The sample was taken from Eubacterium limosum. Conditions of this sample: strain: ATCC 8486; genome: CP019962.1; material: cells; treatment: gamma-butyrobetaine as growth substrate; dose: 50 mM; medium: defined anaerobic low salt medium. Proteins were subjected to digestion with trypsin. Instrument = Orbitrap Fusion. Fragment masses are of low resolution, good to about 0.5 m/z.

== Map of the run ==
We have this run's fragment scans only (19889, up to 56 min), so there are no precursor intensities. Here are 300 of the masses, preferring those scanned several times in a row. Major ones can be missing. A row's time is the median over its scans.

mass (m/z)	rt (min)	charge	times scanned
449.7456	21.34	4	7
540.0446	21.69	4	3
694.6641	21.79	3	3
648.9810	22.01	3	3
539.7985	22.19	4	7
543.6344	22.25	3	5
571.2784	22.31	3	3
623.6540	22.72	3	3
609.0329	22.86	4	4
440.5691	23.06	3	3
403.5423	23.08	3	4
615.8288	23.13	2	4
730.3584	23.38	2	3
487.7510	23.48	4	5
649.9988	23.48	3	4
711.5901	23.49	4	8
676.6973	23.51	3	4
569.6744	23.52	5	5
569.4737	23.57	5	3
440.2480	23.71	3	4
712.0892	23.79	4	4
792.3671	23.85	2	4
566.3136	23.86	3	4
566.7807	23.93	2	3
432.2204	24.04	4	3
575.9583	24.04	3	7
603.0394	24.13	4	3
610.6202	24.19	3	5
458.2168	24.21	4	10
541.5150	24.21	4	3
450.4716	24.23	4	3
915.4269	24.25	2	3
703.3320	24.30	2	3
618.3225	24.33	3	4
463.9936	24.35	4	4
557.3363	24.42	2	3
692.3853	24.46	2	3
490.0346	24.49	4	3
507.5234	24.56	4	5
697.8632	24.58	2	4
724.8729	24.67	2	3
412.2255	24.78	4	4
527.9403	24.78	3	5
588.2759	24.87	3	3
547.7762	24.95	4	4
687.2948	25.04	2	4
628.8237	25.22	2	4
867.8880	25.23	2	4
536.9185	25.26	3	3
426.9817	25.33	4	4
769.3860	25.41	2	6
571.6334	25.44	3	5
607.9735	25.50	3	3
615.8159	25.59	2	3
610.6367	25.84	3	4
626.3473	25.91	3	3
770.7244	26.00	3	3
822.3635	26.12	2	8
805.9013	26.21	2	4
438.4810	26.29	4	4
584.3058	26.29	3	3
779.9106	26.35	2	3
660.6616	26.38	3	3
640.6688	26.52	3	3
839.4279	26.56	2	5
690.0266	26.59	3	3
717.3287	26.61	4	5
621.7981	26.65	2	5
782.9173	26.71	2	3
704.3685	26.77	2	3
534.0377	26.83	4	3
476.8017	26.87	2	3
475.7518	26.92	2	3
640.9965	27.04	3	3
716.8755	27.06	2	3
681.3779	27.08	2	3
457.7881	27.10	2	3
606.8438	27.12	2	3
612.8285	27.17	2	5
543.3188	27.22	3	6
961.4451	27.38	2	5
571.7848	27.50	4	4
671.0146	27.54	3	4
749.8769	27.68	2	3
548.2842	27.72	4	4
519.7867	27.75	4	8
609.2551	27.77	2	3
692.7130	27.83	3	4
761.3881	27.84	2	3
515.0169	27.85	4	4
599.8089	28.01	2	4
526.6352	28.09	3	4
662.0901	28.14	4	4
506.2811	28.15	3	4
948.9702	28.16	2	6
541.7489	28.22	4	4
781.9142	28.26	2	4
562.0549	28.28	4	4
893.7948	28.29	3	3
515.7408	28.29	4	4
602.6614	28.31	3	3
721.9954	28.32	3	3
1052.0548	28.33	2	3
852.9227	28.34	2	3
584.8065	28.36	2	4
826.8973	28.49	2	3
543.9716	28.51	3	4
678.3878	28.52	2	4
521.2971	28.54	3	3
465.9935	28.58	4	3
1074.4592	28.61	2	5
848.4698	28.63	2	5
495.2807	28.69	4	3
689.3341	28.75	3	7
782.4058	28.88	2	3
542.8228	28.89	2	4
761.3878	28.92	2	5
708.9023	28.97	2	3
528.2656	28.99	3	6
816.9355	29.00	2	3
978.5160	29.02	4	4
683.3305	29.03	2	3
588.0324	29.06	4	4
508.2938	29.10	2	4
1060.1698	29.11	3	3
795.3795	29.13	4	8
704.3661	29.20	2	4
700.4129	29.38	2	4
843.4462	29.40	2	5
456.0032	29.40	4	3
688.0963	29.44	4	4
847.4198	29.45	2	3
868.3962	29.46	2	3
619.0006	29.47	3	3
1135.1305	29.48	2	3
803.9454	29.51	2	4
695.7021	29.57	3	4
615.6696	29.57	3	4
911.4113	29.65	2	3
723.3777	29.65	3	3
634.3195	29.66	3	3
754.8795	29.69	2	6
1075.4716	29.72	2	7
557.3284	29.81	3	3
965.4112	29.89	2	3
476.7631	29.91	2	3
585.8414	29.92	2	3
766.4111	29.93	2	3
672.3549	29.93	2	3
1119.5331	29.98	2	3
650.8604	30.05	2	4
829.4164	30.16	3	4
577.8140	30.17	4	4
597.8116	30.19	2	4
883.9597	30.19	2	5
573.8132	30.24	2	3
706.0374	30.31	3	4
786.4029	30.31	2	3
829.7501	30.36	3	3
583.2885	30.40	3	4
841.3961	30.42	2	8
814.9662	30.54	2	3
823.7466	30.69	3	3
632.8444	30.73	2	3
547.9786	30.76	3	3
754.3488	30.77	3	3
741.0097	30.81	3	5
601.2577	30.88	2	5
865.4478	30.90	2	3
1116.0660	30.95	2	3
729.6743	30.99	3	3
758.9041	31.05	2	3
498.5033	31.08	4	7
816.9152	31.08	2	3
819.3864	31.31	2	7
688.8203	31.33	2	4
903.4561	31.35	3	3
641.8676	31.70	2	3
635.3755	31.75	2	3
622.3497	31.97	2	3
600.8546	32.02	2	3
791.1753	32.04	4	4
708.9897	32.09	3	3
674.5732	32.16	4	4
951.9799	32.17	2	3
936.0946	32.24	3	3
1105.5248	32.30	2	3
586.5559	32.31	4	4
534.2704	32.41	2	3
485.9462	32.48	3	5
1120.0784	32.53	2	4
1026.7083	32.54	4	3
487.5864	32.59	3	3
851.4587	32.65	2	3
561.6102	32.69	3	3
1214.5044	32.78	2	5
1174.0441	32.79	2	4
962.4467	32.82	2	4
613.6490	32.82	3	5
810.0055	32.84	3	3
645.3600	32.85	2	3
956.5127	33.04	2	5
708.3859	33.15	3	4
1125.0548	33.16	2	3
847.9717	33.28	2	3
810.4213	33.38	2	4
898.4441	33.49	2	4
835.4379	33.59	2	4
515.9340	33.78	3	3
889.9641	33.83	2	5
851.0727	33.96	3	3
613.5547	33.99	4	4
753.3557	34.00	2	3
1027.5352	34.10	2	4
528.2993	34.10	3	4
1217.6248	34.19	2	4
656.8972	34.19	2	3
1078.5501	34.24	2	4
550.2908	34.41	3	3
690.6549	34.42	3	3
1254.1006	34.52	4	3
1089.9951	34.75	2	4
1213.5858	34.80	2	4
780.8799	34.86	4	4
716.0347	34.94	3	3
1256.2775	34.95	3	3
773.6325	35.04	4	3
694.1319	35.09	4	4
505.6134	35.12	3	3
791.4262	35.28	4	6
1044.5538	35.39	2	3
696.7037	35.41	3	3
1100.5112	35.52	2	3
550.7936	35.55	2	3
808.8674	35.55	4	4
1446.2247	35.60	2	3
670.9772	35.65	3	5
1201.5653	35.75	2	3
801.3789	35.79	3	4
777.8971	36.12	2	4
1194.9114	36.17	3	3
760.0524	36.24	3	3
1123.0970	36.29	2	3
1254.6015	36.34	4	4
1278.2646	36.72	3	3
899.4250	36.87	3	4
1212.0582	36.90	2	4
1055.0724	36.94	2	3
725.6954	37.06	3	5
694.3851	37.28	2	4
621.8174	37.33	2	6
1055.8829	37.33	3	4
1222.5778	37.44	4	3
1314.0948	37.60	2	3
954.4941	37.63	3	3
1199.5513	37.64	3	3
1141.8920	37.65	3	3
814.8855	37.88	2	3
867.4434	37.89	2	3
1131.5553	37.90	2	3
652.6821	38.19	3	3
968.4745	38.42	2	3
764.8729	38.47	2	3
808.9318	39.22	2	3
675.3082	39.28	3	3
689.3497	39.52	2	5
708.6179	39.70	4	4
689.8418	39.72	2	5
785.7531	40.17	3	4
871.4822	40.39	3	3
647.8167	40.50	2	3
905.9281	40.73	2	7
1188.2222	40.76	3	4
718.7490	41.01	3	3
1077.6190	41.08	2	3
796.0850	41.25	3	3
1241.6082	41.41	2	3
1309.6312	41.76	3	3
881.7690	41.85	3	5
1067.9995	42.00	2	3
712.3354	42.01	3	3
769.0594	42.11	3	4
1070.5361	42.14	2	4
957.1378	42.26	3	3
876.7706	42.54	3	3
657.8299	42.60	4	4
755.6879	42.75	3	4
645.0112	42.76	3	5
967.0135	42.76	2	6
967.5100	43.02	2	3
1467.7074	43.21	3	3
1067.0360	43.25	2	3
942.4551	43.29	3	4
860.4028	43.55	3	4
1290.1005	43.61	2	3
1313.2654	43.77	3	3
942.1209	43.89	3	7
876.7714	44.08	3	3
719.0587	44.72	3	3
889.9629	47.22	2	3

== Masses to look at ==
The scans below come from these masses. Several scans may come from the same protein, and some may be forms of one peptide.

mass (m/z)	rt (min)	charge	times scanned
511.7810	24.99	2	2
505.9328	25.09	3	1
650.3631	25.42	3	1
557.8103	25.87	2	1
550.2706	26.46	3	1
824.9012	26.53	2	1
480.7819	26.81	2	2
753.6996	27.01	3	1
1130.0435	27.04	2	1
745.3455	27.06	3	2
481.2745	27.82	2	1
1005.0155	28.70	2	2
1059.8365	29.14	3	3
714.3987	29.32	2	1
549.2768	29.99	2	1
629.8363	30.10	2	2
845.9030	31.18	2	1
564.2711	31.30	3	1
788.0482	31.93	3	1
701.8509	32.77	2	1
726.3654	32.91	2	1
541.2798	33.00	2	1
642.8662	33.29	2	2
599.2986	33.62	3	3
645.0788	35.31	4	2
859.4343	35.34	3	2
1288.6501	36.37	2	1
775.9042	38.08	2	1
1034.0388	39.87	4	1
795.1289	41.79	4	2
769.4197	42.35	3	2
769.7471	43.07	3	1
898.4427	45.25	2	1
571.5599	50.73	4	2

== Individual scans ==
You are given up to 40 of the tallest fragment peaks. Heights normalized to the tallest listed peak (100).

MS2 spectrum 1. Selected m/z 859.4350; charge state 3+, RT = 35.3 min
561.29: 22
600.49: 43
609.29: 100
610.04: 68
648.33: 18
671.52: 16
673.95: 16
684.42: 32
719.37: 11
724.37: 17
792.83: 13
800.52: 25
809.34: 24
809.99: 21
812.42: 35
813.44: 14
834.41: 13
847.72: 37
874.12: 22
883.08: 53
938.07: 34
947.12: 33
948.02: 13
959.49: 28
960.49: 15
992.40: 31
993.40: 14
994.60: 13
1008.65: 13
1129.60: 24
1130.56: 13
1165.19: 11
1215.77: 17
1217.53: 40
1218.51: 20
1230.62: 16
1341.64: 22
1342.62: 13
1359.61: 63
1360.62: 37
Match: LASGELLGAFGLTEPGAGTDASGQQTK, probability 90%
From: Acyl-CoA dehydrogenase (B2M23_01180, A0AAC9W1U1)
Fragment annotation: {"561.29": "y5", "648.33": "y6 +S", "719.37": "y7 +A", "834.41": "y8 +D", "992.40": "y10 +GT", "1217.53": "y13 +PGA", "609.29": "y13^2", "673.95": "y14^2 +E", "724.37": "y15^2 +T", "809.34": "y17^2 +GL", "883.08": "y18^2 +F", "947.12": "y20^2 +GA", "684.42": "b7", "812.42": "b9 +GA", "959.49": "b10 +F", "1129.60": "b12 +GL", "1230.62": "b13 +T", "1359.61": "b14 +E", "792.83": "b17^2 +PGA", "1008.65": "b22^2", "1165.19": "b25^2 +GQQ", "1215.77": "b26^2 +T", "800.52": "y17-H2O^2", "874.12": "y18-H2O^2", "1341.64": "b14-H2O", "671.52": "b14-H2O^2", "813.44": "b9 iso1", "960.49": "b10 iso1", "993.40": "y10 iso1", "1130.56": "b12 iso1", "1218.51": "y13 iso1", "1342.62": "b14-H2O iso1", "1360.62": "b14 iso1"}

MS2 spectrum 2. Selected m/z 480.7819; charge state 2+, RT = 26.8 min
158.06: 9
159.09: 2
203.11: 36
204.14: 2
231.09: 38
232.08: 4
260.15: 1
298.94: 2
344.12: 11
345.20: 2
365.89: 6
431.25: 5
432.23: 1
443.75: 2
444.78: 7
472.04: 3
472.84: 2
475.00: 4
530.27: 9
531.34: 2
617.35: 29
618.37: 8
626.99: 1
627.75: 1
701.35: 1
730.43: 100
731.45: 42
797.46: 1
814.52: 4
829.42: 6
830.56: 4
Match: MVISGNVLK, probability 99%
From: Acyl-CoA dehydrogenase (B2M23_01180, A0AAC9W1U1)
Fragment annotation: {"260.15": "y2 +LK", "530.27": "y5 +GNV", "617.35": "y6 +S", "730.43": "y7 +I", "365.89": "y7^2", "829.42": "y8 +V", "231.09": "b2 +MV", "344.12": "b3 +I", "431.25": "b4 +S", "701.35": "b7 +GNV", "814.52": "b8 +L", "203.11": "a2", "432.23": "b4 iso1", "531.34": "y5 iso1", "618.37": "y6 iso1", "731.45": "y7 iso1", "830.56": "y8 iso1"}

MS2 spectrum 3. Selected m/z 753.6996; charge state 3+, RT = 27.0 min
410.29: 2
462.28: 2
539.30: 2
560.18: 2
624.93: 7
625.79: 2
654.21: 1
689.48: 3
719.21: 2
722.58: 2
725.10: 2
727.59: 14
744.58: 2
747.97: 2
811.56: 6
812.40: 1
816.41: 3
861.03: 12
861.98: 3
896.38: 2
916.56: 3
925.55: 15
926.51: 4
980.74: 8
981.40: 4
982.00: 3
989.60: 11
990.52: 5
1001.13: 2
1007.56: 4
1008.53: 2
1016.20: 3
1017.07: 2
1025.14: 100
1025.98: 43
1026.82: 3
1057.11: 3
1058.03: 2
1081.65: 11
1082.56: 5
Match: PIAQEVDEEERFPQETVDK, probability 99%
From: Acyl-CoA dehydrogenase (B2M23_01180, A0AAC9W1U1)
Fragment annotation: {"816.41": "y7", "624.93": "y10^2 +ERF", "689.48": "y11^2 +E", "811.56": "y13^2 +DE", "861.03": "y14^2 +V", "925.55": "y15^2 +E", "989.60": "y16^2 +Q", "1025.14": "y17^2 +A", "1081.65": "y18^2 +I", "722.58": "b12^2", "1057.11": "b18^2", "916.56": "y15-H2O^2"}

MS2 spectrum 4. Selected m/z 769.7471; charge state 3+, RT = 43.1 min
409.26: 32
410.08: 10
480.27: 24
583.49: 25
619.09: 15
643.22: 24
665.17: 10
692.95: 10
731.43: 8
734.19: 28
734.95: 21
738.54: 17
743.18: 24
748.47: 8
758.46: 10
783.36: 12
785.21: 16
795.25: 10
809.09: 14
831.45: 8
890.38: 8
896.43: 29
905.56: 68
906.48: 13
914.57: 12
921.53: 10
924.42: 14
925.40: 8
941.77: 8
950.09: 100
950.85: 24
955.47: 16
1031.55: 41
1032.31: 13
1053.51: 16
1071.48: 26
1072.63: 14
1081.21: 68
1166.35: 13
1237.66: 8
Match: IGIAAQALGLAQ(+0.98)GAFDETVAYVK, probability 85%
From: Acyl-CoA dehydrogenase (B2M23_01180, A0AAC9W1U1)
Fragment annotation: {"409.26": "y3 +YVK", "480.27": "y4 +A", "924.42": "y8", "1071.48": "y9 +F", "665.17": "y12^2 +Q(+0.98)GA", "941.77": "y18^2", "738.54": "b8", "583.49": "b13^2", "619.09": "b14^2 +A", "914.57": "b19^2", "950.09": "b20^2 +A", "1031.55": "b21^2 +Y", "1081.21": "b22^2 +V", "1053.51": "y9-H2O", "905.56": "b19-H2O^2", "410.08": "y3 iso1", "925.40": "y8 iso1", "1072.63": "y9 iso1"}

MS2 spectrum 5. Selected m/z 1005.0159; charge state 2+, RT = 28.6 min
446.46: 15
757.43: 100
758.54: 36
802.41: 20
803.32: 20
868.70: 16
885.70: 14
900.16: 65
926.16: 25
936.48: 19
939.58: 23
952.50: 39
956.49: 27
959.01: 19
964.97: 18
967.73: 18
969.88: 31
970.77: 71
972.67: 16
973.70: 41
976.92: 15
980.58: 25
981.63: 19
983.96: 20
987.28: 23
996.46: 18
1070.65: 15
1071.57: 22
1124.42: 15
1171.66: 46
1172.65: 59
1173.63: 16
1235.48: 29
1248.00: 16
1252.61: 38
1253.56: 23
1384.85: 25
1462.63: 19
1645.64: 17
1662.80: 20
Match: YSTSGEGGVTNAQPLTVSLK, probability 90%
From: Amidophosphoribosyltransferase (purF, A0AAC9QVQ7)
Fragment annotation: {"446.46": "y4", "757.43": "y7 +PLT", "885.70": "y8 +Q", "956.49": "y9 +A", "1070.65": "y10 +N", "1171.66": "y11 +T", "1384.85": "y14 +GGV", "1124.42": "b12", "1252.61": "b13 +Q", "1462.63": "b15 +PL", "1662.80": "b17 +TV", "1235.48": "b13-NH3", "1645.64": "b17-NH3", "939.58": "y9-NH3 or b10", "758.54": "y7 iso1", "1253.56": "b13 iso1"}

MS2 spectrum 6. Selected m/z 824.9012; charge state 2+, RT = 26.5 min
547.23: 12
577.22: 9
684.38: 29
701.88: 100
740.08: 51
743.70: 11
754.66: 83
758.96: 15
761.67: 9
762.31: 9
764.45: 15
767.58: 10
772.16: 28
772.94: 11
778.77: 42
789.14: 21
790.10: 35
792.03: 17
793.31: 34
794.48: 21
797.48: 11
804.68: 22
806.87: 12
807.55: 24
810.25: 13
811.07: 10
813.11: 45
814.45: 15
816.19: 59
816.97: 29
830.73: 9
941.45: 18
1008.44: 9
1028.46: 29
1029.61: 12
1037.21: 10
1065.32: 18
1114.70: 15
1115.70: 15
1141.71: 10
Match: MDFNLSKEHQMLR, probability 99%
From: Acyl-CoA dehydrogenase (B2M23_01180, A0AAC9W1U1)
Fragment annotation: {"547.23": "y4", "684.38": "y5 +H", "813.11": "y6 +E", "941.45": "y7 +K", "1028.46": "y8 +S", "1141.71": "y9 +L", "701.88": "y11^2 +FN", "816.19": "precursor-H2O^2", "1029.61": "y8 iso1"}

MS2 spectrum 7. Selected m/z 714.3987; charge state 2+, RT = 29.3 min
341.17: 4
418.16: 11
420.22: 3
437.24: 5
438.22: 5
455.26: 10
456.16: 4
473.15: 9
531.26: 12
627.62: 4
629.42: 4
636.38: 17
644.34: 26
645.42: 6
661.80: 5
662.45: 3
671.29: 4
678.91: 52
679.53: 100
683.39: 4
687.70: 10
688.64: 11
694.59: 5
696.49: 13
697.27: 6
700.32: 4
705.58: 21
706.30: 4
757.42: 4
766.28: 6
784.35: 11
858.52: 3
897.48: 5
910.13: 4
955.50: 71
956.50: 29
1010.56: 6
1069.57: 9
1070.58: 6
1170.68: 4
Match: GVTTNPTILLNER, probability 99%
From: Transaldolase (B2M23_05685, A0AAC9QSS6)
Fragment annotation: {"418.16": "y3 +NER", "531.26": "y4 +L", "644.34": "y5 +L", "757.42": "y6 +I", "858.52": "y7 +T", "955.50": "y8 +P", "1069.57": "y9 +N", "1170.68": "y10 +T", "636.38": "y11^2 +T", "473.15": "b5", "671.29": "b7 +PT", "784.35": "b8 +I", "897.48": "b9 +L", "1010.56": "b10 +L", "341.17": "b4-H2O", "455.26": "b5-H2O", "705.58": "precursor-H2O^2", "645.42": "y5 iso1", "956.50": "y8 iso1", "1070.58": "y9 iso1"}

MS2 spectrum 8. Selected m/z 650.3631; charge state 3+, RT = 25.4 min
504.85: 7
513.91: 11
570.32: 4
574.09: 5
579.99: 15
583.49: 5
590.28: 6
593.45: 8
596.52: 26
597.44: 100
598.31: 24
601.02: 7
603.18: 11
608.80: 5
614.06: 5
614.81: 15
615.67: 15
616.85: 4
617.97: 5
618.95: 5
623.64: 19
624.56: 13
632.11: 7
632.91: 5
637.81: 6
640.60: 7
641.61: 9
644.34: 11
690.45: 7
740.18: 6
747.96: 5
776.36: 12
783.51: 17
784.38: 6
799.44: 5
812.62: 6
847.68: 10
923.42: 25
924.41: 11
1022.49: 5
Match: AAIAKDTQKVFSVEAATAK, probability 90%
From: Acyl-CoA dehydrogenase (B2M23_01180, A0AAC9W1U1)
Fragment annotation: {"590.28": "y6", "776.36": "y8 +SV", "923.42": "y9 +F", "1022.49": "y10 +V", "690.45": "y13^2 +TQK", "747.96": "y14^2 +D", "847.68": "y16^2 +AK", "603.18": "y17^3 +I", "570.32": "b6", "799.44": "b8 +TQ", "513.91": "b10^2 +KV", "597.44": "y17-H2O^3 or y17-NH3^3", "644.34": "precursor-H2O^3", "924.41": "y9 iso1"}

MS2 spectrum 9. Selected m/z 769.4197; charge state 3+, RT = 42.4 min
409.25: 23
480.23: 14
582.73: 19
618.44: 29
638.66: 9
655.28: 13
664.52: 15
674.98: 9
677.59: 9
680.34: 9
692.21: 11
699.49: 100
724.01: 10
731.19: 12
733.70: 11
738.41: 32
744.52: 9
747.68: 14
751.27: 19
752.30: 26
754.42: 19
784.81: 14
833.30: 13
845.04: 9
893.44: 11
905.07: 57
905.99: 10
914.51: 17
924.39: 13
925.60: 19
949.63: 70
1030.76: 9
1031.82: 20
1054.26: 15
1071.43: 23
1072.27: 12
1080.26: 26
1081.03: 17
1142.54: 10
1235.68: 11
Compared with scan 4, this peptide measures about 0.98 Da lighter. Recurring here: that scan's b8, b20^2, y3, y4, y8 and y9.
Match: IGIAAQALGLAQGAFDETVAYVK, probability 90%
From: Acyl-CoA dehydrogenase (B2M23_01180, A0AAC9W1U1)
Fragment annotation: {"409.25": "y3 +YVK", "480.23": "y4 +A", "680.34": "y6 +TV", "924.39": "y8 +DE", "1071.43": "y9 +F", "1142.54": "y10 +A", "664.52": "y12^2 +QG", "699.49": "y13^2 +A", "784.81": "y15^2 +GL", "738.41": "b8", "582.73": "b13^2", "1235.68": "b14 +A", "618.44": "b14^2", "949.63": "b20^2", "655.28": "y12-H2O^2", "905.07": "b19-H2O^2", "1072.27": "y9 iso1"}

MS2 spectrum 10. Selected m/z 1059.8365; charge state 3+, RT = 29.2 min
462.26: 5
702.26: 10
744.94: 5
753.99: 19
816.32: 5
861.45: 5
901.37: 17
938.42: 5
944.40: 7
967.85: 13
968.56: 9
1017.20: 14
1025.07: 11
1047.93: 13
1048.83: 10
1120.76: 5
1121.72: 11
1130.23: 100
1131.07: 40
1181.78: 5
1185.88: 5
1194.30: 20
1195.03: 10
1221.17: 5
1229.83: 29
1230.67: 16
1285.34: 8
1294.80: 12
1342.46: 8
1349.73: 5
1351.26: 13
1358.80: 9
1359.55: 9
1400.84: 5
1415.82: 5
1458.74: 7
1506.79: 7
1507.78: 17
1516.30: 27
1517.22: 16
Against scan 3, this peptide measures about 918.41 Da heavier. Recurring here: scan 3's y7 and y17^2. Moved by the same mass, divided by the ion's charge: that scan's b12^2 to 1181.78 (b20^2 here), b18^2 to 1516.30 (b26^2 here).
Match: EFAENEAKPIAQEVDEEERFPQETVDK, probability 90%
From: Acyl-CoA dehydrogenase (B2M23_01180, A0AAC9W1U1)
Fragment annotation: {"462.26": "y4", "816.32": "y7 +PQE", "1506.79": "y12", "1025.07": "y17^2", "1130.23": "y19^2 +PI", "1194.30": "y20^2 +K", "1229.83": "y21^2 +A", "1351.26": "y23^2 +NE", "1415.82": "y24^2 +E", "944.40": "y24^3", "967.85": "y25^3 +A", "1017.20": "y26^3 +F", "1181.78": "b20^2", "1358.80": "b23^2 +PQE", "1458.74": "b25^2 +TV", "1516.30": "b26^2 +D", "1359.55": "y11-H2O", "1349.73": "b23-H2O^2", "702.26": "b6-H2O or y6-NH3", "753.99": "y12^2 or y19^3", "1285.34": "b22-H2O^2 or y22-H2O^2"}

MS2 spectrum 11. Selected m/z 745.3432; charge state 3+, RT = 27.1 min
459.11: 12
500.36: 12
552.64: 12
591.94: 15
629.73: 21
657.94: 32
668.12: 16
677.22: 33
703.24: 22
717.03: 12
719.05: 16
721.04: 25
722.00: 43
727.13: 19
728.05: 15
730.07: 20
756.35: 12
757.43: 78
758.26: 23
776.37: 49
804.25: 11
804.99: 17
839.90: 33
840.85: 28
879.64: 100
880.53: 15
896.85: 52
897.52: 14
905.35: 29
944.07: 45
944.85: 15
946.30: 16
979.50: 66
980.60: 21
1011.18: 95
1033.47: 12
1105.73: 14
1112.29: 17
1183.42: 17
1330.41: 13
Compared with scan 10, the neutral mass is about 943.48 Da lighter. Moved by the same mass, divided by the ion's charge: that scan's y23^2 to 879.64 (y15^2 here), y24^2 to 944.07 (y16^2 here), y24^3 to 629.73 (y16^3 here).
Match: EFAEN(+0.98)EAKPIAQEVDEEER, probability 98%
From: Acyl-CoA dehydrogenase (B2M23_01180, A0AAC9W1U1)
Fragment annotation: {"677.22": "y5", "776.37": "y6 +V", "905.35": "y7 +E", "1033.47": "y8 +Q", "552.64": "y9^2 +A", "657.94": "y11^2 +PI", "722.00": "y12^2 +K", "757.43": "y13^2 +A", "879.64": "y15^2 +N(+0.98)E", "944.07": "y16^2 +E", "629.73": "y16^3", "979.50": "y17^2 +A", "730.07": "b13^2", "459.11": "b4-H2O", "703.24": "b6-H2O", "500.36": "b9-H2O^2", "721.04": "b13-H2O^2 or b6"}

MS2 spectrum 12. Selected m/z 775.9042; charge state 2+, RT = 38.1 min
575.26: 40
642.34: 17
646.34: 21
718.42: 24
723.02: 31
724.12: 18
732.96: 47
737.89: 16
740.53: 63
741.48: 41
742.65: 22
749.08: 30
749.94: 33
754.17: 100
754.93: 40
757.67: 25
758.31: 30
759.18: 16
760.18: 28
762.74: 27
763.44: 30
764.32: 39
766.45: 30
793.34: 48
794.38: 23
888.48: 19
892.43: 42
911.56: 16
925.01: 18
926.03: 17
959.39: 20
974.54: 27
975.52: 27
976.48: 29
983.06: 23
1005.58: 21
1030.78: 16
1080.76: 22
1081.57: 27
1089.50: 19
Match: GNFLNIVFAGDDIR, probability 90%
From: AAA+ ATPase domain-containing protein (B2M23_03930, A0AAC9QSE5)
Fragment annotation: {"575.26": "y5", "646.34": "y6 +A", "793.34": "y7 +F", "892.43": "y8 +V", "1005.58": "y9 +I", "758.31": "b7", "976.48": "b9 +FA", "642.34": "b6-NH3", "888.48": "b8-NH3", "959.39": "b9-NH3", "759.18": "b7 iso1", "794.38": "y7 iso1"}

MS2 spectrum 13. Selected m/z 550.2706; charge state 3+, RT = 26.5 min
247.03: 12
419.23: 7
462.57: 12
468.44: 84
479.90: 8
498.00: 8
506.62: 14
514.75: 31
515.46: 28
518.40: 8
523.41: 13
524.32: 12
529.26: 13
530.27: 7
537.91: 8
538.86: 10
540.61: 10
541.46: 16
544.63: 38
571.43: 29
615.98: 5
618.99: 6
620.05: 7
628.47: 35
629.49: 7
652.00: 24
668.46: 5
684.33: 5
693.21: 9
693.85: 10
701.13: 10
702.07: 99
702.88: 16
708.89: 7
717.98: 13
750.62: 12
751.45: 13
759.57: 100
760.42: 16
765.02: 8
Match: MDFNLSKEHQMLR, probability 99%
From: Acyl-CoA dehydrogenase (B2M23_01180, A0AAC9W1U1)
Fragment annotation: {"419.23": "y3 +MLR", "684.33": "y5 +HQ", "514.75": "y8^2 +SKE", "571.43": "y9^2 +L", "628.47": "y10^2 +N", "702.07": "y11^2 +F", "468.44": "y11^3", "759.57": "y12^2 +D", "247.03": "b2 +MD", "615.98": "b10^2", "529.26": "y4-H2O", "544.63": "precursor-H2O^3"}

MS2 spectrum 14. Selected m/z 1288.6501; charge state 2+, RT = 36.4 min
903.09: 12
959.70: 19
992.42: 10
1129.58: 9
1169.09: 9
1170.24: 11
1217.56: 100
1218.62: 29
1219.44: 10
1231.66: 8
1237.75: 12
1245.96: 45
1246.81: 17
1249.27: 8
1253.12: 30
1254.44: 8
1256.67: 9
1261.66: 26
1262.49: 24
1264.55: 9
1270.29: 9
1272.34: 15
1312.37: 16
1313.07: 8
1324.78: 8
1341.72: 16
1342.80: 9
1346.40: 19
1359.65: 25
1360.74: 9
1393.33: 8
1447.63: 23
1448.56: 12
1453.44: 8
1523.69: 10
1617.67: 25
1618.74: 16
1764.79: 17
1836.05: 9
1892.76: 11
The same neutral mass as scan 1, in a different charge state. The peaks in common include scan 1's b12, b14, y10 and y13.
Match: LASGELLGAFGLTEPGAGTDASGQQTK, probability 90%
From: Acyl-CoA dehydrogenase (B2M23_01180, A0AAC9W1U1)
Fragment annotation: {"992.42": "y10", "1217.56": "y13 +PGA", "1447.63": "y15 +TE", "1617.67": "y17 +GL", "1764.79": "y18 +F", "1892.76": "y20 +GA", "1129.58": "b12", "1359.65": "b14 +TE", "1341.72": "b14-H2O", "1218.62": "y13 iso1", "1342.80": "b14-H2O iso1", "1360.74": "b14 iso1", "1448.56": "y15 iso1", "1618.74": "y17 iso1"}

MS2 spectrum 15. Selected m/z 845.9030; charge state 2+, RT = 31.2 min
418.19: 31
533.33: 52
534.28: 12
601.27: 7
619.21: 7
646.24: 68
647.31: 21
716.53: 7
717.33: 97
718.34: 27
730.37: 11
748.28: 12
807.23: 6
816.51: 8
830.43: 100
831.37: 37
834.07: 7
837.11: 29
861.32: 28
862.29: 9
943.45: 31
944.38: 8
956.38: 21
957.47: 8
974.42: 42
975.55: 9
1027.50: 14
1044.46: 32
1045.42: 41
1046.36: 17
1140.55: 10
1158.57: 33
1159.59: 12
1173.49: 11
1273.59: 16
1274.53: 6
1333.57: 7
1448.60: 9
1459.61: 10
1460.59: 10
Match: LEDC(+57.02)ETILALDGEGR, probability 99%
From: Transaldolase (B2M23_05685, A0AAC9QSS6)
Fragment annotation: {"418.19": "y4", "533.33": "y5 +D", "646.24": "y6 +L", "717.33": "y7 +A", "830.43": "y8 +L", "943.45": "y9 +I", "1044.46": "y10 +T", "1173.49": "y11 +E", "1333.57": "y12 +C(+57.02)", "1448.60": "y13 +D", "748.28": "b6", "861.32": "b7 +I", "974.42": "b8 +L", "1045.42": "b9 +A", "1158.57": "b10 +L", "1273.59": "b11 +D", "1459.61": "b13 +GE", "730.37": "b6-H2O", "956.38": "b8-H2O", "1140.55": "b10-H2O", "619.21": "a5", "1027.50": "b9-H2O or y10-NH3", "837.11": "precursor-H2O^2", "534.28": "y5 iso1", "718.34": "y7 iso1", "831.37": "y8 iso1", "862.29": "b7 iso1", "944.38": "y9 iso1", "957.47": "b8-H2O iso1", "975.55": "b8 iso1", "1046.36": "b9 iso1", "1159.59": "b10 iso1", "1274.53": "b11 iso1", "1460.59": "b13 iso1"}

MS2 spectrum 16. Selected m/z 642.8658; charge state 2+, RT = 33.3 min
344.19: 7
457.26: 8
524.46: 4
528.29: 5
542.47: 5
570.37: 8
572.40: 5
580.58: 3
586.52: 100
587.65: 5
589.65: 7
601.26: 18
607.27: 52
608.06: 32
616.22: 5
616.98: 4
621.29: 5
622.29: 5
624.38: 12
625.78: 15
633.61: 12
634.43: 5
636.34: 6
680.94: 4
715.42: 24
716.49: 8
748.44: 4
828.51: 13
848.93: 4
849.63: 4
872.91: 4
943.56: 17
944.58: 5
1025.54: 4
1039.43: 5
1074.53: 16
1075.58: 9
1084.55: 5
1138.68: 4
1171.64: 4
Match: IPMDIAGLEVVK, probability 99%
From: Transaldolase (B2M23_05685, A0AAC9QSS6)
Fragment annotation: {"715.42": "y7", "828.51": "y8 +I", "943.56": "y9 +D", "1074.53": "y10 +M", "1171.64": "y11 +P", "586.52": "y11^2", "457.26": "b4", "1039.43": "b10", "1138.68": "b11 +V", "570.37": "b5 or y5-NH3", "716.49": "y7 iso1", "944.58": "y9 iso1", "1075.58": "y10 iso1"}

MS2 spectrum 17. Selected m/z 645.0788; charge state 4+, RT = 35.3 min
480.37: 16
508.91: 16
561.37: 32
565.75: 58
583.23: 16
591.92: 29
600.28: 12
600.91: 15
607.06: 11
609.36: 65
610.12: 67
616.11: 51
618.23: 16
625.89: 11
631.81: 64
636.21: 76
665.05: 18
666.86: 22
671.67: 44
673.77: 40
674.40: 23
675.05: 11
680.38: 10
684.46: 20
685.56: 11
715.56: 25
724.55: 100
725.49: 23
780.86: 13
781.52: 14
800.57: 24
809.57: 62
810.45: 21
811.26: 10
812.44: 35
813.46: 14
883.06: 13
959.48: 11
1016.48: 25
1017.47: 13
Match: LASGELLGAFGLTEPGAGTDASGQQTK as its M+1 isotope, probability 90%
From: Acyl-CoA dehydrogenase (B2M23_01180, A0AAC9W1U1)
Fragment annotation: {"561.37": "y5", "609.36": "y13^2", "673.77": "y14^2 +E", "724.55": "y15^2 +T", "780.86": "y16^2 +L", "809.57": "y17^2 +G", "883.06": "y18^2 +F", "684.46": "b7", "812.44": "b9 +GA", "959.48": "b10 +F", "1016.48": "b11 +G", "616.11": "b13^2 +LT", "680.38": "b14^2 +E", "607.06": "b13-H2O^2", "671.67": "b14-H2O^2", "685.56": "b7 iso1", "813.46": "b9 iso1", "1017.47": "b11 iso1"}

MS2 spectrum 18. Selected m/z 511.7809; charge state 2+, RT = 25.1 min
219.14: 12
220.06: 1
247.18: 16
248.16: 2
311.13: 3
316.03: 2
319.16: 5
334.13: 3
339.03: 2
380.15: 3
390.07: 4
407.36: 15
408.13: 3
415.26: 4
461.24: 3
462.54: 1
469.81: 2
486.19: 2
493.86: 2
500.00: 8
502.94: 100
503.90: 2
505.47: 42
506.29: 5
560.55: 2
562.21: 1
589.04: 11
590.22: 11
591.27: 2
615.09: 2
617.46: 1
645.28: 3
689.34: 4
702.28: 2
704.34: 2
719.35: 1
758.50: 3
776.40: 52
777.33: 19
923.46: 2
Match: VFSVEAATAK, probability 99%
From: Acyl-CoA dehydrogenase (B2M23_01180, A0AAC9W1U1)
Fragment annotation: {"319.16": "y3 +TAK", "390.07": "y4 +A", "461.24": "y5 +A", "590.22": "y6 +E", "689.34": "y7 +V", "776.40": "y8 +S", "247.18": "b2 +VF", "334.13": "b3 +S", "562.21": "b5 +VE", "704.34": "b7 +AA", "758.50": "y8-H2O", "316.03": "b3-H2O", "415.26": "b4-H2O", "219.14": "a2", "502.94": "precursor-H2O^2", "591.27": "y6 iso1", "777.33": "y8 iso1"}

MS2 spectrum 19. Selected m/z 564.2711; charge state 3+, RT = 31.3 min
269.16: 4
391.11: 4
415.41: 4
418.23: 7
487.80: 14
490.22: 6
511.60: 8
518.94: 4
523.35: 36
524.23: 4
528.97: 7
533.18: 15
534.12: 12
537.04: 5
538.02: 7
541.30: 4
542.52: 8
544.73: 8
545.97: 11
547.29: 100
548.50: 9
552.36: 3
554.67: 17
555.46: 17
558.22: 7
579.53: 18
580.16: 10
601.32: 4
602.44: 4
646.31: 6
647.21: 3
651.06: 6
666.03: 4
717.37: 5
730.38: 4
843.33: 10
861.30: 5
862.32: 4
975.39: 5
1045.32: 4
The same neutral mass as scan 15, in a different charge state and at about the same time. Recurring here: scan 15's b7, y4, y5, y6 and y7.
Match: LEDC(+57.02)ETILALDGEGR, probability 90%
From: Transaldolase (B2M23_05685, A0AAC9QSS6)
Fragment annotation: {"418.23": "y4", "533.18": "y5 +D", "646.31": "y6 +L", "717.37": "y7 +A", "861.30": "b7", "487.80": "b8^2 +L", "580.16": "b10^2 +AL", "666.03": "b12^2 +DG", "843.33": "b7-H2O", "490.22": "a4"}

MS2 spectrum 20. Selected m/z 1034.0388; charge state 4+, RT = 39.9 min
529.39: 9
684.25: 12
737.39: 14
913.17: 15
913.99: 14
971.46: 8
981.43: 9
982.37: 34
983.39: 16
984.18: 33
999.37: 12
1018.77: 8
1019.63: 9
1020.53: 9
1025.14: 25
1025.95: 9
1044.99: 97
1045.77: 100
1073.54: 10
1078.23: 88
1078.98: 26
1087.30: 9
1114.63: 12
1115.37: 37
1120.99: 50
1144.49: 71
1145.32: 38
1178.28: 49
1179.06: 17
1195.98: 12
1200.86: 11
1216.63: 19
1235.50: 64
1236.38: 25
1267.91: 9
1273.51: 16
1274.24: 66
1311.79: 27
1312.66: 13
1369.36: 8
Match: unassigned

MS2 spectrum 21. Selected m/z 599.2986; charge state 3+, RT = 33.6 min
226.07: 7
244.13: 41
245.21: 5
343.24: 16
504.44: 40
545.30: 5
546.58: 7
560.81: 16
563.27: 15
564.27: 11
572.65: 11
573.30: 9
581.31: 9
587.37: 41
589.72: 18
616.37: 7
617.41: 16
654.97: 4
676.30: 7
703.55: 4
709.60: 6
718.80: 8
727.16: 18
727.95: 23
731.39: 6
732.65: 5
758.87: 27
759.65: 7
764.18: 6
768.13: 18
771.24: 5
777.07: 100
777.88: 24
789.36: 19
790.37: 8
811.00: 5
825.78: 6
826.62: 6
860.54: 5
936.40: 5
Match: GSSTTELIFEDC(+57.02)IVPK, probability 99%
From: Acyl-CoA dehydrogenase (B2M23_01180, A0AAC9W1U1)
Fragment annotation: {"244.13": "y2 +PK", "343.24": "y3 +V", "616.37": "y5 +C(+57.02)I", "731.39": "y6 +D", "860.54": "y7 +E", "504.44": "y8^2 +F", "560.81": "y9^2 +I", "617.41": "y10^2 +L", "732.65": "y12^2 +TE", "826.62": "y14^2 +ST", "563.27": "b6", "676.30": "b7 +L", "789.36": "b8 +I", "936.40": "b9 +F", "727.16": "b13^2", "777.07": "b14^2 +V", "226.07": "y2-H2O", "545.30": "b6-H2O", "768.13": "b14-H2O^2", "790.37": "b8 iso1"}

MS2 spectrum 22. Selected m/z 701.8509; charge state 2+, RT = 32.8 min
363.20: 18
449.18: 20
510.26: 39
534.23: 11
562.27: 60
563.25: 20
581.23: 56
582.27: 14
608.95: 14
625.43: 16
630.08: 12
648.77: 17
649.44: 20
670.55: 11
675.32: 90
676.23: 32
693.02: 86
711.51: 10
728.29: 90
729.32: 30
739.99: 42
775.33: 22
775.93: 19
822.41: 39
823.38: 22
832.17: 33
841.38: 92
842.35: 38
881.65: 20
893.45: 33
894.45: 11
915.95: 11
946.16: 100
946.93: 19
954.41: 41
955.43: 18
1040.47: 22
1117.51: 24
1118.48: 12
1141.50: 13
Match: ADVYIIFAM(+15.99)TDK, probability 99%
From: Acyl-CoA dehydrogenase (B2M23_01180, A0AAC9W1U1)
Fragment annotation: {"363.20": "y3 +TDK", "510.26": "y4 +M(+15.99)", "581.23": "y5 +A", "728.29": "y6 +F", "841.38": "y7 +I", "954.41": "y8 +I", "1117.51": "y9 +Y", "608.95": "y10^2 +V", "449.18": "b4", "562.27": "b5 +I", "675.32": "b6 +I", "822.41": "b7 +F", "893.45": "b8 +A", "1040.47": "b9 +M(+15.99)", "1141.50": "b10 +T", "534.23": "a5", "693.02": "precursor-H2O^2", "582.27": "y5 iso1", "676.23": "b6 iso1", "729.32": "y6 iso1", "842.35": "y7 iso1", "894.45": "b8 iso1", "955.43": "y8 iso1", "1118.48": "y9 iso1"}

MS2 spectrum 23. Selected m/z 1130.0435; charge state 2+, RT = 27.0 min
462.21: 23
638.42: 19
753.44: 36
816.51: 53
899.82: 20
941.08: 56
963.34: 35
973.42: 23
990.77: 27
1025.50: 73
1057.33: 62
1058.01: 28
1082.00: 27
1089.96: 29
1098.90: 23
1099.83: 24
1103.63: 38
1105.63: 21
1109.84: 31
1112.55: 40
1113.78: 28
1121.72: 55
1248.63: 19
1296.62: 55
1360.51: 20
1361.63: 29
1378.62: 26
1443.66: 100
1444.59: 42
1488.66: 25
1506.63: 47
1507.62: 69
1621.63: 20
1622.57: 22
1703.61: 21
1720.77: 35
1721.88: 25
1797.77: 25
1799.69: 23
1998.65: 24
Relative to scan 10, this peptide measures about 918.42 Da lighter. The peaks in common include that scan's y4, y7 and y12.
Match: PIAQEVDEEERFPQETVDK, probability 99%
From: Acyl-CoA dehydrogenase (B2M23_01180, A0AAC9W1U1)
Fragment annotation: {"462.21": "y4", "816.51": "y7 +PQE", "963.34": "y8 +F", "1248.63": "y10 +ER", "1506.63": "y12 +EE", "1621.63": "y13 +D", "1720.77": "y14 +V", "1082.00": "y18^2", "638.42": "b6", "753.44": "b7 +D", "1296.62": "b11", "1443.66": "b12 +F", "1797.77": "b15 +PQE", "1488.66": "y12-H2O", "1444.59": "b12 iso1", "1622.57": "y13 iso1", "1721.88": "y14 iso1"}

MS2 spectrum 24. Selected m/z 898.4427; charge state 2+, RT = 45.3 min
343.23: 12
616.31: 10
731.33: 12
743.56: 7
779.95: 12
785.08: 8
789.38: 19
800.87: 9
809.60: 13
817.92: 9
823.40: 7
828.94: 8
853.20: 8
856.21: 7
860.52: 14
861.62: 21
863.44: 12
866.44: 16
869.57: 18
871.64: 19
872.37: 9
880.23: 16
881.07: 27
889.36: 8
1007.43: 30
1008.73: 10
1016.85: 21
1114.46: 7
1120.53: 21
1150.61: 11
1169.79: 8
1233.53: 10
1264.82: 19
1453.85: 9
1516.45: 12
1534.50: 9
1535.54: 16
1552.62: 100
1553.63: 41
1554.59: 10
The same neutral mass as scan 21, in a different charge state, but 12 min later. Recurring here: scan 21's b8, y3, y5, y6 and y7.
Match: GSSTTELIFEDC(+57.02)IVPK, probability 99%
From: Acyl-CoA dehydrogenase (B2M23_01180, A0AAC9W1U1)
Fragment annotation: {"343.23": "y3 +VPK", "616.31": "y5 +C(+57.02)I", "731.33": "y6 +D", "860.52": "y7 +E", "1007.43": "y8 +F", "1120.53": "y9 +I", "1233.53": "y10 +L", "789.38": "b8", "1552.62": "b14", "889.36": "precursor-H2O^2", "1553.63": "b14 iso1"}

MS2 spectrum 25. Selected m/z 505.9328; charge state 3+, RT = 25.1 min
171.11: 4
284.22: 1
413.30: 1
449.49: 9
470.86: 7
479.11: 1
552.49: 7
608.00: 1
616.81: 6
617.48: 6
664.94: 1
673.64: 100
Match: AVLEGDHYVLNGTK, probability 60%
From: Acyl-CoA dehydrogenase (B2M23_01180, A0AAC9W1U1), if the peptide is right
Fragment annotation: {"552.49": "y10^2", "616.81": "y11^2 +E", "673.64": "y12^2 +L", "449.49": "y12^3", "171.11": "b2 +AV", "284.22": "b3 +L", "413.30": "b4 +E"}

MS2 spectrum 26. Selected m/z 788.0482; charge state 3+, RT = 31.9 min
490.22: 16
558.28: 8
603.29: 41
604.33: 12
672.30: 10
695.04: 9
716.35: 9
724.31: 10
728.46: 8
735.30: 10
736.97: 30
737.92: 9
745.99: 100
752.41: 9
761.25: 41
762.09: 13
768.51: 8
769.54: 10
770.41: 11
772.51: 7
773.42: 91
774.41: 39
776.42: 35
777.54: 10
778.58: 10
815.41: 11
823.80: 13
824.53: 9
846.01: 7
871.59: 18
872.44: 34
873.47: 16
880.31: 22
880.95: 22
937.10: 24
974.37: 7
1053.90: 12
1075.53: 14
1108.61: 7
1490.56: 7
Match: VLTDENSTNTGDNEVGIIDDLK, probability 90%
From: Colicin import membrane protein (B2M23_06215, A0AAC9W2M7)
Fragment annotation: {"490.22": "y4", "603.29": "y5 +I", "716.35": "y6 +I", "773.42": "y7 +G", "872.44": "y8 +V", "695.04": "y13^2", "846.01": "y16^2 +STN", "558.28": "b5", "672.30": "b6 +N", "974.37": "b9 +STN", "1490.56": "b14", "745.99": "b14^2", "823.80": "b16^2 +VG", "880.31": "b17^2 +I", "937.10": "b18^2 +I", "1108.61": "b21^2 +DDL", "736.97": "b14-H2O^2", "871.59": "b17-H2O^2", "1075.53": "b10 or y20^2", "604.33": "y5 iso1", "774.41": "y7 iso1", "873.47": "y8 iso1"}

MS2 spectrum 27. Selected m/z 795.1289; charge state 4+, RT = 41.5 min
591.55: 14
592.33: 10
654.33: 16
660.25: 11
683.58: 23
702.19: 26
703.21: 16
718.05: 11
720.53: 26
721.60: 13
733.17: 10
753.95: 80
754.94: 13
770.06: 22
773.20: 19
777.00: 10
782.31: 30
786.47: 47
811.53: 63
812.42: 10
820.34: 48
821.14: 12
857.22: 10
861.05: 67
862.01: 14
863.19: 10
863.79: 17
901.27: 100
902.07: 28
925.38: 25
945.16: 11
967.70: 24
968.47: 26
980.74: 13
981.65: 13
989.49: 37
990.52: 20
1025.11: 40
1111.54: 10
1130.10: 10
Against scan 3, this peptide measures about 918.41 Da heavier. Shared peaks include scan 3's y13^2, y14^2, y16^2 and y17^2.
Match: EFAENEAKPIAQEVDEEERFPQETVDK, probability 99%
From: Acyl-CoA dehydrogenase (B2M23_01180, A0AAC9W1U1)
Fragment annotation: {"811.53": "y13^2", "861.05": "y14^2 +V", "989.49": "y16^2 +QE", "1025.11": "y17^2 +A", "820.34": "y21^3", "720.53": "b6", "901.27": "b16^2", "591.55": "y5 or b5", "753.95": "y19^3 or y12^2", "721.60": "b6 iso1"}

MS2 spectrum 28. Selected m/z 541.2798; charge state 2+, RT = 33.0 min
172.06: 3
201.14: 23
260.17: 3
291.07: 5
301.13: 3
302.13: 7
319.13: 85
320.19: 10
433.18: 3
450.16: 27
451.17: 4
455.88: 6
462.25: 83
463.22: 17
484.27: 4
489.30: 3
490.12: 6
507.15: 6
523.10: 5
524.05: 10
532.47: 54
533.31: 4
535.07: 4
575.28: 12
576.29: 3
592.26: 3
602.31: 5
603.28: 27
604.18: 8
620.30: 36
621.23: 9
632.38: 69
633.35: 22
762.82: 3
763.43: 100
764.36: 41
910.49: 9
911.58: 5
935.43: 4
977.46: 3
Match: NGFMGIPFAK, probability 99%
From: Acyl-CoA dehydrogenase (B2M23_01180, A0AAC9W1U1)
Fragment annotation: {"462.25": "y4", "575.28": "y5 +I", "632.38": "y6 +G", "763.43": "y7 +M", "910.49": "y8 +F", "455.88": "y8^2", "484.27": "y9^2 +G", "172.06": "b2 +NG", "319.13": "b3 +F", "450.16": "b4 +M", "507.15": "b5 +G", "620.30": "b6 +I", "935.43": "b9 +PFA", "201.14": "y2-NH3", "301.13": "b3-H2O", "302.13": "b3-NH3", "433.18": "b4-NH3", "489.30": "b5-H2O", "490.12": "b5-NH3", "602.31": "b6-H2O", "603.28": "b6-NH3", "291.07": "a3", "592.26": "a6", "532.47": "precursor-H2O^2", "451.17": "b4 iso1", "463.22": "y4 iso1", "576.29": "y5 iso1", "604.18": "b6-NH3 iso1", "621.23": "b6 iso1", "633.35": "y6 iso1", "764.36": "y7 iso1", "911.58": "y8 iso1"}

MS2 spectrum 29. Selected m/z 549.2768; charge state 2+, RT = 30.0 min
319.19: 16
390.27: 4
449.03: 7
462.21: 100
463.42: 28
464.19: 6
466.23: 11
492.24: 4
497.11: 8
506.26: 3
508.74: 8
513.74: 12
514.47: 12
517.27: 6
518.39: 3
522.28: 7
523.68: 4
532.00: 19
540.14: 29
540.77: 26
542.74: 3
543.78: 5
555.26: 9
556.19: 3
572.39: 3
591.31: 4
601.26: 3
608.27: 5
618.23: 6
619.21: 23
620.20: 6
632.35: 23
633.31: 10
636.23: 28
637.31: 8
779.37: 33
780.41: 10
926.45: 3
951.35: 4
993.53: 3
Relative to scan 28, the neutral mass is about 15.99 Da heavier. Shared peaks include scan 28's b3, y4 and y6. Shifted by that mass: that scan's b4 to 466.23, b6 to 636.23, b9 to 951.35, y7 to 779.37, y8 to 926.45.
Match: NGFM(+15.99)GIPFAK, probability 99%
From: Acyl-CoA dehydrogenase (B2M23_01180, A0AAC9W1U1)
Fragment annotation: {"462.21": "y4", "632.35": "y6 +GI", "779.37": "y7 +M(+15.99)", "390.27": "y7^2", "926.45": "y8 +F", "492.24": "y9^2 +G", "319.19": "b3 +NGF", "466.23": "b4 +M(+15.99)", "636.23": "b6 +GI", "951.35": "b9 +PFA", "449.03": "b4-NH3", "506.26": "b5-NH3", "618.23": "b6-H2O", "619.21": "b6-NH3", "608.27": "a6", "540.14": "precursor-H2O^2", "620.20": "b6-NH3 iso1", "633.31": "y6 iso1", "637.31": "b6 iso1", "780.41": "y7 iso1"}

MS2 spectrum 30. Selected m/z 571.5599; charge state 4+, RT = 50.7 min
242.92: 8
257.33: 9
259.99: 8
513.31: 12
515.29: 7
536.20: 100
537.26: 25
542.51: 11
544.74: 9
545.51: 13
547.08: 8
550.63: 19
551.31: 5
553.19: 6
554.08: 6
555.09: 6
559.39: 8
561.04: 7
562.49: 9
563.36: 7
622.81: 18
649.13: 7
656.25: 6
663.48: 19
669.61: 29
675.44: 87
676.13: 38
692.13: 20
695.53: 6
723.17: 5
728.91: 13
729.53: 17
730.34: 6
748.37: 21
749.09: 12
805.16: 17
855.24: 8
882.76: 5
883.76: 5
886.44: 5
Match: VC(+57.02)GTTGVILSAHTSLGTDPIRK, probability 99%
From: Acyl-CoA dehydrogenase (B2M23_01180, A0AAC9W1U1)
Fragment annotation: {"513.31": "y4", "257.33": "y4^2", "729.53": "y6 +TD", "692.13": "y13^2", "748.37": "y14^2 +L", "805.16": "y15^2 +I", "622.81": "y18^3 +TGV", "728.91": "y21^3 +C(+57.02)GT", "259.99": "b2 +VC(+57.02)", "675.44": "b7 or y20^3", "730.34": "y6 iso1"}

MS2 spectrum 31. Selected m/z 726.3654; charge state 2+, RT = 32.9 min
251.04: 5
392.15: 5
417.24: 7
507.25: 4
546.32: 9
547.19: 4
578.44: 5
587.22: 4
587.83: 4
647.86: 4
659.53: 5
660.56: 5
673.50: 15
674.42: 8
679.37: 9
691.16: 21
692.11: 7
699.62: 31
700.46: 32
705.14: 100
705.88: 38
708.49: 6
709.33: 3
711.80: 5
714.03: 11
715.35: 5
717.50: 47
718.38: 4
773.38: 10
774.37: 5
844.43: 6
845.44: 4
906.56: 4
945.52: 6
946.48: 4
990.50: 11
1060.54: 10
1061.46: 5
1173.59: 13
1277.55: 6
Match: MFLDTANIEEIR, probability 99%
From: Transaldolase (B2M23_05685, A0AAC9QSS6)
Fragment annotation: {"417.24": "y3 +EIR", "546.32": "y4 +E", "659.53": "y5 +I", "773.38": "y6 +N", "844.43": "y7 +A", "945.52": "y8 +T", "1060.54": "y9 +D", "1173.59": "y10 +L", "587.22": "y10^2", "392.15": "b3 +MFL", "507.25": "b4 +D", "679.37": "b6 +TA", "906.56": "b8 +NI", "1277.55": "b11 +EEI", "578.44": "y10-H2O^2", "251.04": "a2", "717.50": "precursor-H2O^2", "547.19": "y4 iso1", "774.37": "y6 iso1", "946.48": "y8 iso1", "1061.46": "y9 iso1"}

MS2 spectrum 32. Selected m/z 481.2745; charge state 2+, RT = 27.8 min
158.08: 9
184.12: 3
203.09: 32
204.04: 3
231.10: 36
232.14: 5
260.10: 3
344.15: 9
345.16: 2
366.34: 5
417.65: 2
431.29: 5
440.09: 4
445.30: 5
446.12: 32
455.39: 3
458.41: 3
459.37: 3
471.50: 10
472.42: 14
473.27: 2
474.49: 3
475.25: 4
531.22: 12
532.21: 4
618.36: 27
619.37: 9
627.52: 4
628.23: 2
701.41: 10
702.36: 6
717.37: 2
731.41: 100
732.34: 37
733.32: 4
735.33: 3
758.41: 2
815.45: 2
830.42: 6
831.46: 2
Against scan 2, the neutral mass is about 0.99 Da heavier. Recurring here: that scan's b2, b3, b4, y2 and y7^2.
Match: MVISGN(+0.98)VLK, probability 90%
From: Acyl-CoA dehydrogenase (B2M23_01180, A0AAC9W1U1)
Fragment annotation: {"260.10": "y2 +LK", "531.22": "y5 +GN(+0.98)V", "618.36": "y6 +S", "731.41": "y7 +I", "366.34": "y7^2", "830.42": "y8 +V", "231.10": "b2 +MV", "344.15": "b3 +I", "431.29": "b4 +S", "702.36": "b7 +GN(+0.98)V", "815.45": "b8 +L", "203.09": "a2", "472.42": "precursor-H2O^2", "532.21": "y5 iso1", "619.37": "y6 iso1", "732.34": "y7 iso1", "831.46": "y8 iso1"}

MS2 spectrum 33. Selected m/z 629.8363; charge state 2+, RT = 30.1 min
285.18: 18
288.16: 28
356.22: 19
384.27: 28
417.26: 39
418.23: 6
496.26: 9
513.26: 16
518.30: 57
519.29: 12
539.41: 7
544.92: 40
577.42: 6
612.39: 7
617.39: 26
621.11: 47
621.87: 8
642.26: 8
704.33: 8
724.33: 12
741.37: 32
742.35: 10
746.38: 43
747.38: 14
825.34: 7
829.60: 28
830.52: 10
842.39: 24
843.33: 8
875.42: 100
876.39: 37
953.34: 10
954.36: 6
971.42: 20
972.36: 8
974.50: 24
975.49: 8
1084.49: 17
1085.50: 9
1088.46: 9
Match: GLNVEEVTELR, probability 99%
From: Large ribosomal subunit protein uL10 (rplJ, A0AAC9W2W3)
Fragment annotation: {"288.16": "y2 +LR", "417.26": "y3 +E", "518.30": "y4 +T", "617.39": "y5 +V", "746.38": "y6 +E", "875.42": "y7 +E", "974.50": "y8 +V", "1088.46": "y9 +N", "544.92": "y9^2", "285.18": "b3 +GLN", "384.27": "b4 +V", "513.26": "b5 +E", "642.26": "b6 +E", "741.37": "b7 +V", "842.39": "b8 +T", "971.42": "b9 +E", "1084.49": "b10 +L", "496.26": "b5-NH3", "724.33": "b7-NH3", "825.34": "b8-NH3", "356.22": "a4", "621.11": "precursor-H2O^2", "418.23": "y3 iso1", "519.29": "y4 iso1", "742.35": "b7 iso1", "747.38": "y6 iso1", "843.33": "b8 iso1", "876.39": "y7 iso1", "972.36": "b9 iso1", "975.49": "y8 iso1", "1085.50": "b10 iso1"}

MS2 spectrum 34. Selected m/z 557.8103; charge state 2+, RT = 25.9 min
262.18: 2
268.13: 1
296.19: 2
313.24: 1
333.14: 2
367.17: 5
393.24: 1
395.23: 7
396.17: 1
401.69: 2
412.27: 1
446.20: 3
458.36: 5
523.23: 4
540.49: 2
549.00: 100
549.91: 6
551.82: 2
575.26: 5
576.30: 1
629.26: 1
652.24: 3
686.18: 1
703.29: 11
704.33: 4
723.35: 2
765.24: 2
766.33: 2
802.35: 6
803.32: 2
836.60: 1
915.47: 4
Match: QAIVQEIADK, probability 99%
From: Large ribosomal subunit protein uL10 (rplJ, A0AAC9W2W3)
Fragment annotation: {"333.14": "y3 +ADK", "446.20": "y4 +I", "575.26": "y5 +E", "703.29": "y6 +Q", "802.35": "y7 +V", "915.47": "y8 +I", "458.36": "y8^2", "395.23": "b4-NH3", "523.23": "b5-NH3", "652.24": "b6-NH3", "549.00": "precursor-H2O^2", "396.17": "b4-NH3 iso1", "576.30": "y5 iso1", "704.33": "y6 iso1", "803.32": "y7 iso1"}

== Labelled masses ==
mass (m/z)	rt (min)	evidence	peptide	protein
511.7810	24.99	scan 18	VFSVEAATAK	Acyl-CoA dehydrogenase (A0AAC9W1U1)
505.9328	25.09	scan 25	AVLEGDHYVLNGTK (uncertain)	Acyl-CoA dehydrogenase (A0AAC9W1U1), if the peptide is right
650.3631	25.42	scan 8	AAIAKDTQKVFSVEAATAK	Acyl-CoA dehydrogenase (A0AAC9W1U1)
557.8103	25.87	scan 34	QAIVQEIADK	rplJ
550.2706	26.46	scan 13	MDFNLSKEHQMLR	Acyl-CoA dehydrogenase (A0AAC9W1U1)
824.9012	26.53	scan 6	MDFNLSKEHQMLR	Acyl-CoA dehydrogenase (A0AAC9W1U1)
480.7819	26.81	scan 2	MVISGNVLK	Acyl-CoA dehydrogenase (A0AAC9W1U1)
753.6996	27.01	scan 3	PIAQEVDEEERFPQETVDK	Acyl-CoA dehydrogenase (A0AAC9W1U1)
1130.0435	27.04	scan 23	PIAQEVDEEERFPQETVDK	Acyl-CoA dehydrogenase (A0AAC9W1U1)
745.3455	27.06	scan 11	EFAEN(+0.98)EAKPIAQEVDEEER	Acyl-CoA dehydrogenase (A0AAC9W1U1)
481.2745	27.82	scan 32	MVISGN(+0.98)VLK	Acyl-CoA dehydrogenase (A0AAC9W1U1)
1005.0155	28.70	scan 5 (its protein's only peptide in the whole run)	YSTSGEGGVTNAQPLTVSLK	purF (rests on one peptide)
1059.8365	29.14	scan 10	EFAENEAKPIAQEVDEEERFPQETVDK	Acyl-CoA dehydrogenase (A0AAC9W1U1)
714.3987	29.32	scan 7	GVTTNPTILLNER	Transaldolase (A0AAC9QSS6)
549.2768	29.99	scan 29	NGFM(+15.99)GIPFAK	Acyl-CoA dehydrogenase (A0AAC9W1U1)
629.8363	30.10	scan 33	GLNVEEVTELR	rplJ
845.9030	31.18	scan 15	LEDC(+57.02)ETILALDGEGR	Transaldolase (A0AAC9QSS6)
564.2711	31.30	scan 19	LEDC(+57.02)ETILALDGEGR	Transaldolase (A0AAC9QSS6)
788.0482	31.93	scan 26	VLTDENSTNTGDNEVGIIDDLK	Colicin import membrane protein (A0AAC9W2M7)
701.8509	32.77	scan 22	ADVYIIFAM(+15.99)TDK	Acyl-CoA dehydrogenase (A0AAC9W1U1)
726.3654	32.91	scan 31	MFLDTANIEEIR	Transaldolase (A0AAC9QSS6)
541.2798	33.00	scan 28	NGFMGIPFAK	Acyl-CoA dehydrogenase (A0AAC9W1U1)
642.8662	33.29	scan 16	IPMDIAGLEVVK	Transaldolase (A0AAC9QSS6)
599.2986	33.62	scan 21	GSSTTELIFEDC(+57.02)IVPK	Acyl-CoA dehydrogenase (A0AAC9W1U1)
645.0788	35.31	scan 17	LASGELLGAFGLTEPGAGTDASGQQTK as its M+1 isotope	Acyl-CoA dehydrogenase (A0AAC9W1U1)
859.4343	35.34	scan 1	LASGELLGAFGLTEPGAGTDASGQQTK	Acyl-CoA dehydrogenase (A0AAC9W1U1)
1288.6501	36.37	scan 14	LASGELLGAFGLTEPGAGTDASGQQTK	Acyl-CoA dehydrogenase (A0AAC9W1U1)
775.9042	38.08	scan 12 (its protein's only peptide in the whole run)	GNFLNIVFAGDDIR	AAA+ ATPase domain-containing protein (A0AAC9QSE5) (rests on one peptide)
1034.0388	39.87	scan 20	unassigned	-
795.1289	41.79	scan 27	EFAENEAKPIAQEVDEEERFPQETVDK	Acyl-CoA dehydrogenase (A0AAC9W1U1)
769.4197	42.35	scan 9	IGIAAQALGLAQGAFDETVAYVK	Acyl-CoA dehydrogenase (A0AAC9W1U1)
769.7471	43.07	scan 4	IGIAAQALGLAQ(+0.98)GAFDETVAYVK	Acyl-CoA dehydrogenase (A0AAC9W1U1)
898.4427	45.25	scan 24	GSSTTELIFEDC(+57.02)IVPK	Acyl-CoA dehydrogenase (A0AAC9W1U1)
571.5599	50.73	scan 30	VC(+57.02)GTTGVILSAHTSLGTDPIRK	Acyl-CoA dehydrogenase (A0AAC9W1U1)

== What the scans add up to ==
- Scans 1, 2, 3, 4, 6, 8, 9, 10, 11, 13, 14, 17, 18, 21, 22, 23, 24, 27, 28, 29, 30 and 32: 13 peptides of Acyl-CoA dehydrogenase (B2M23_01180, A0AAC9W1U1). These scans cover residues 1-13, 18-44, 48-57, 79-100, 114-140, 163-174, 206-221, 244-266, 302-320 and 371-379 of its 379 residues. Scan 25 may belong here too.
- Scans 7, 15, 16, 19 and 31: 4 peptides of Transaldolase (B2M23_05685, A0AAC9QSS6). These scans cover residues 1-12, 22-34, 65-79 and 84-95 of its 218 residues.
- Scans 33 and 34: 2 peptides of Large ribosomal subunit protein uL10 (rplJ, A0AAC9W2W3). These scans cover residues 8-17 and 31-41 of its 175 residues.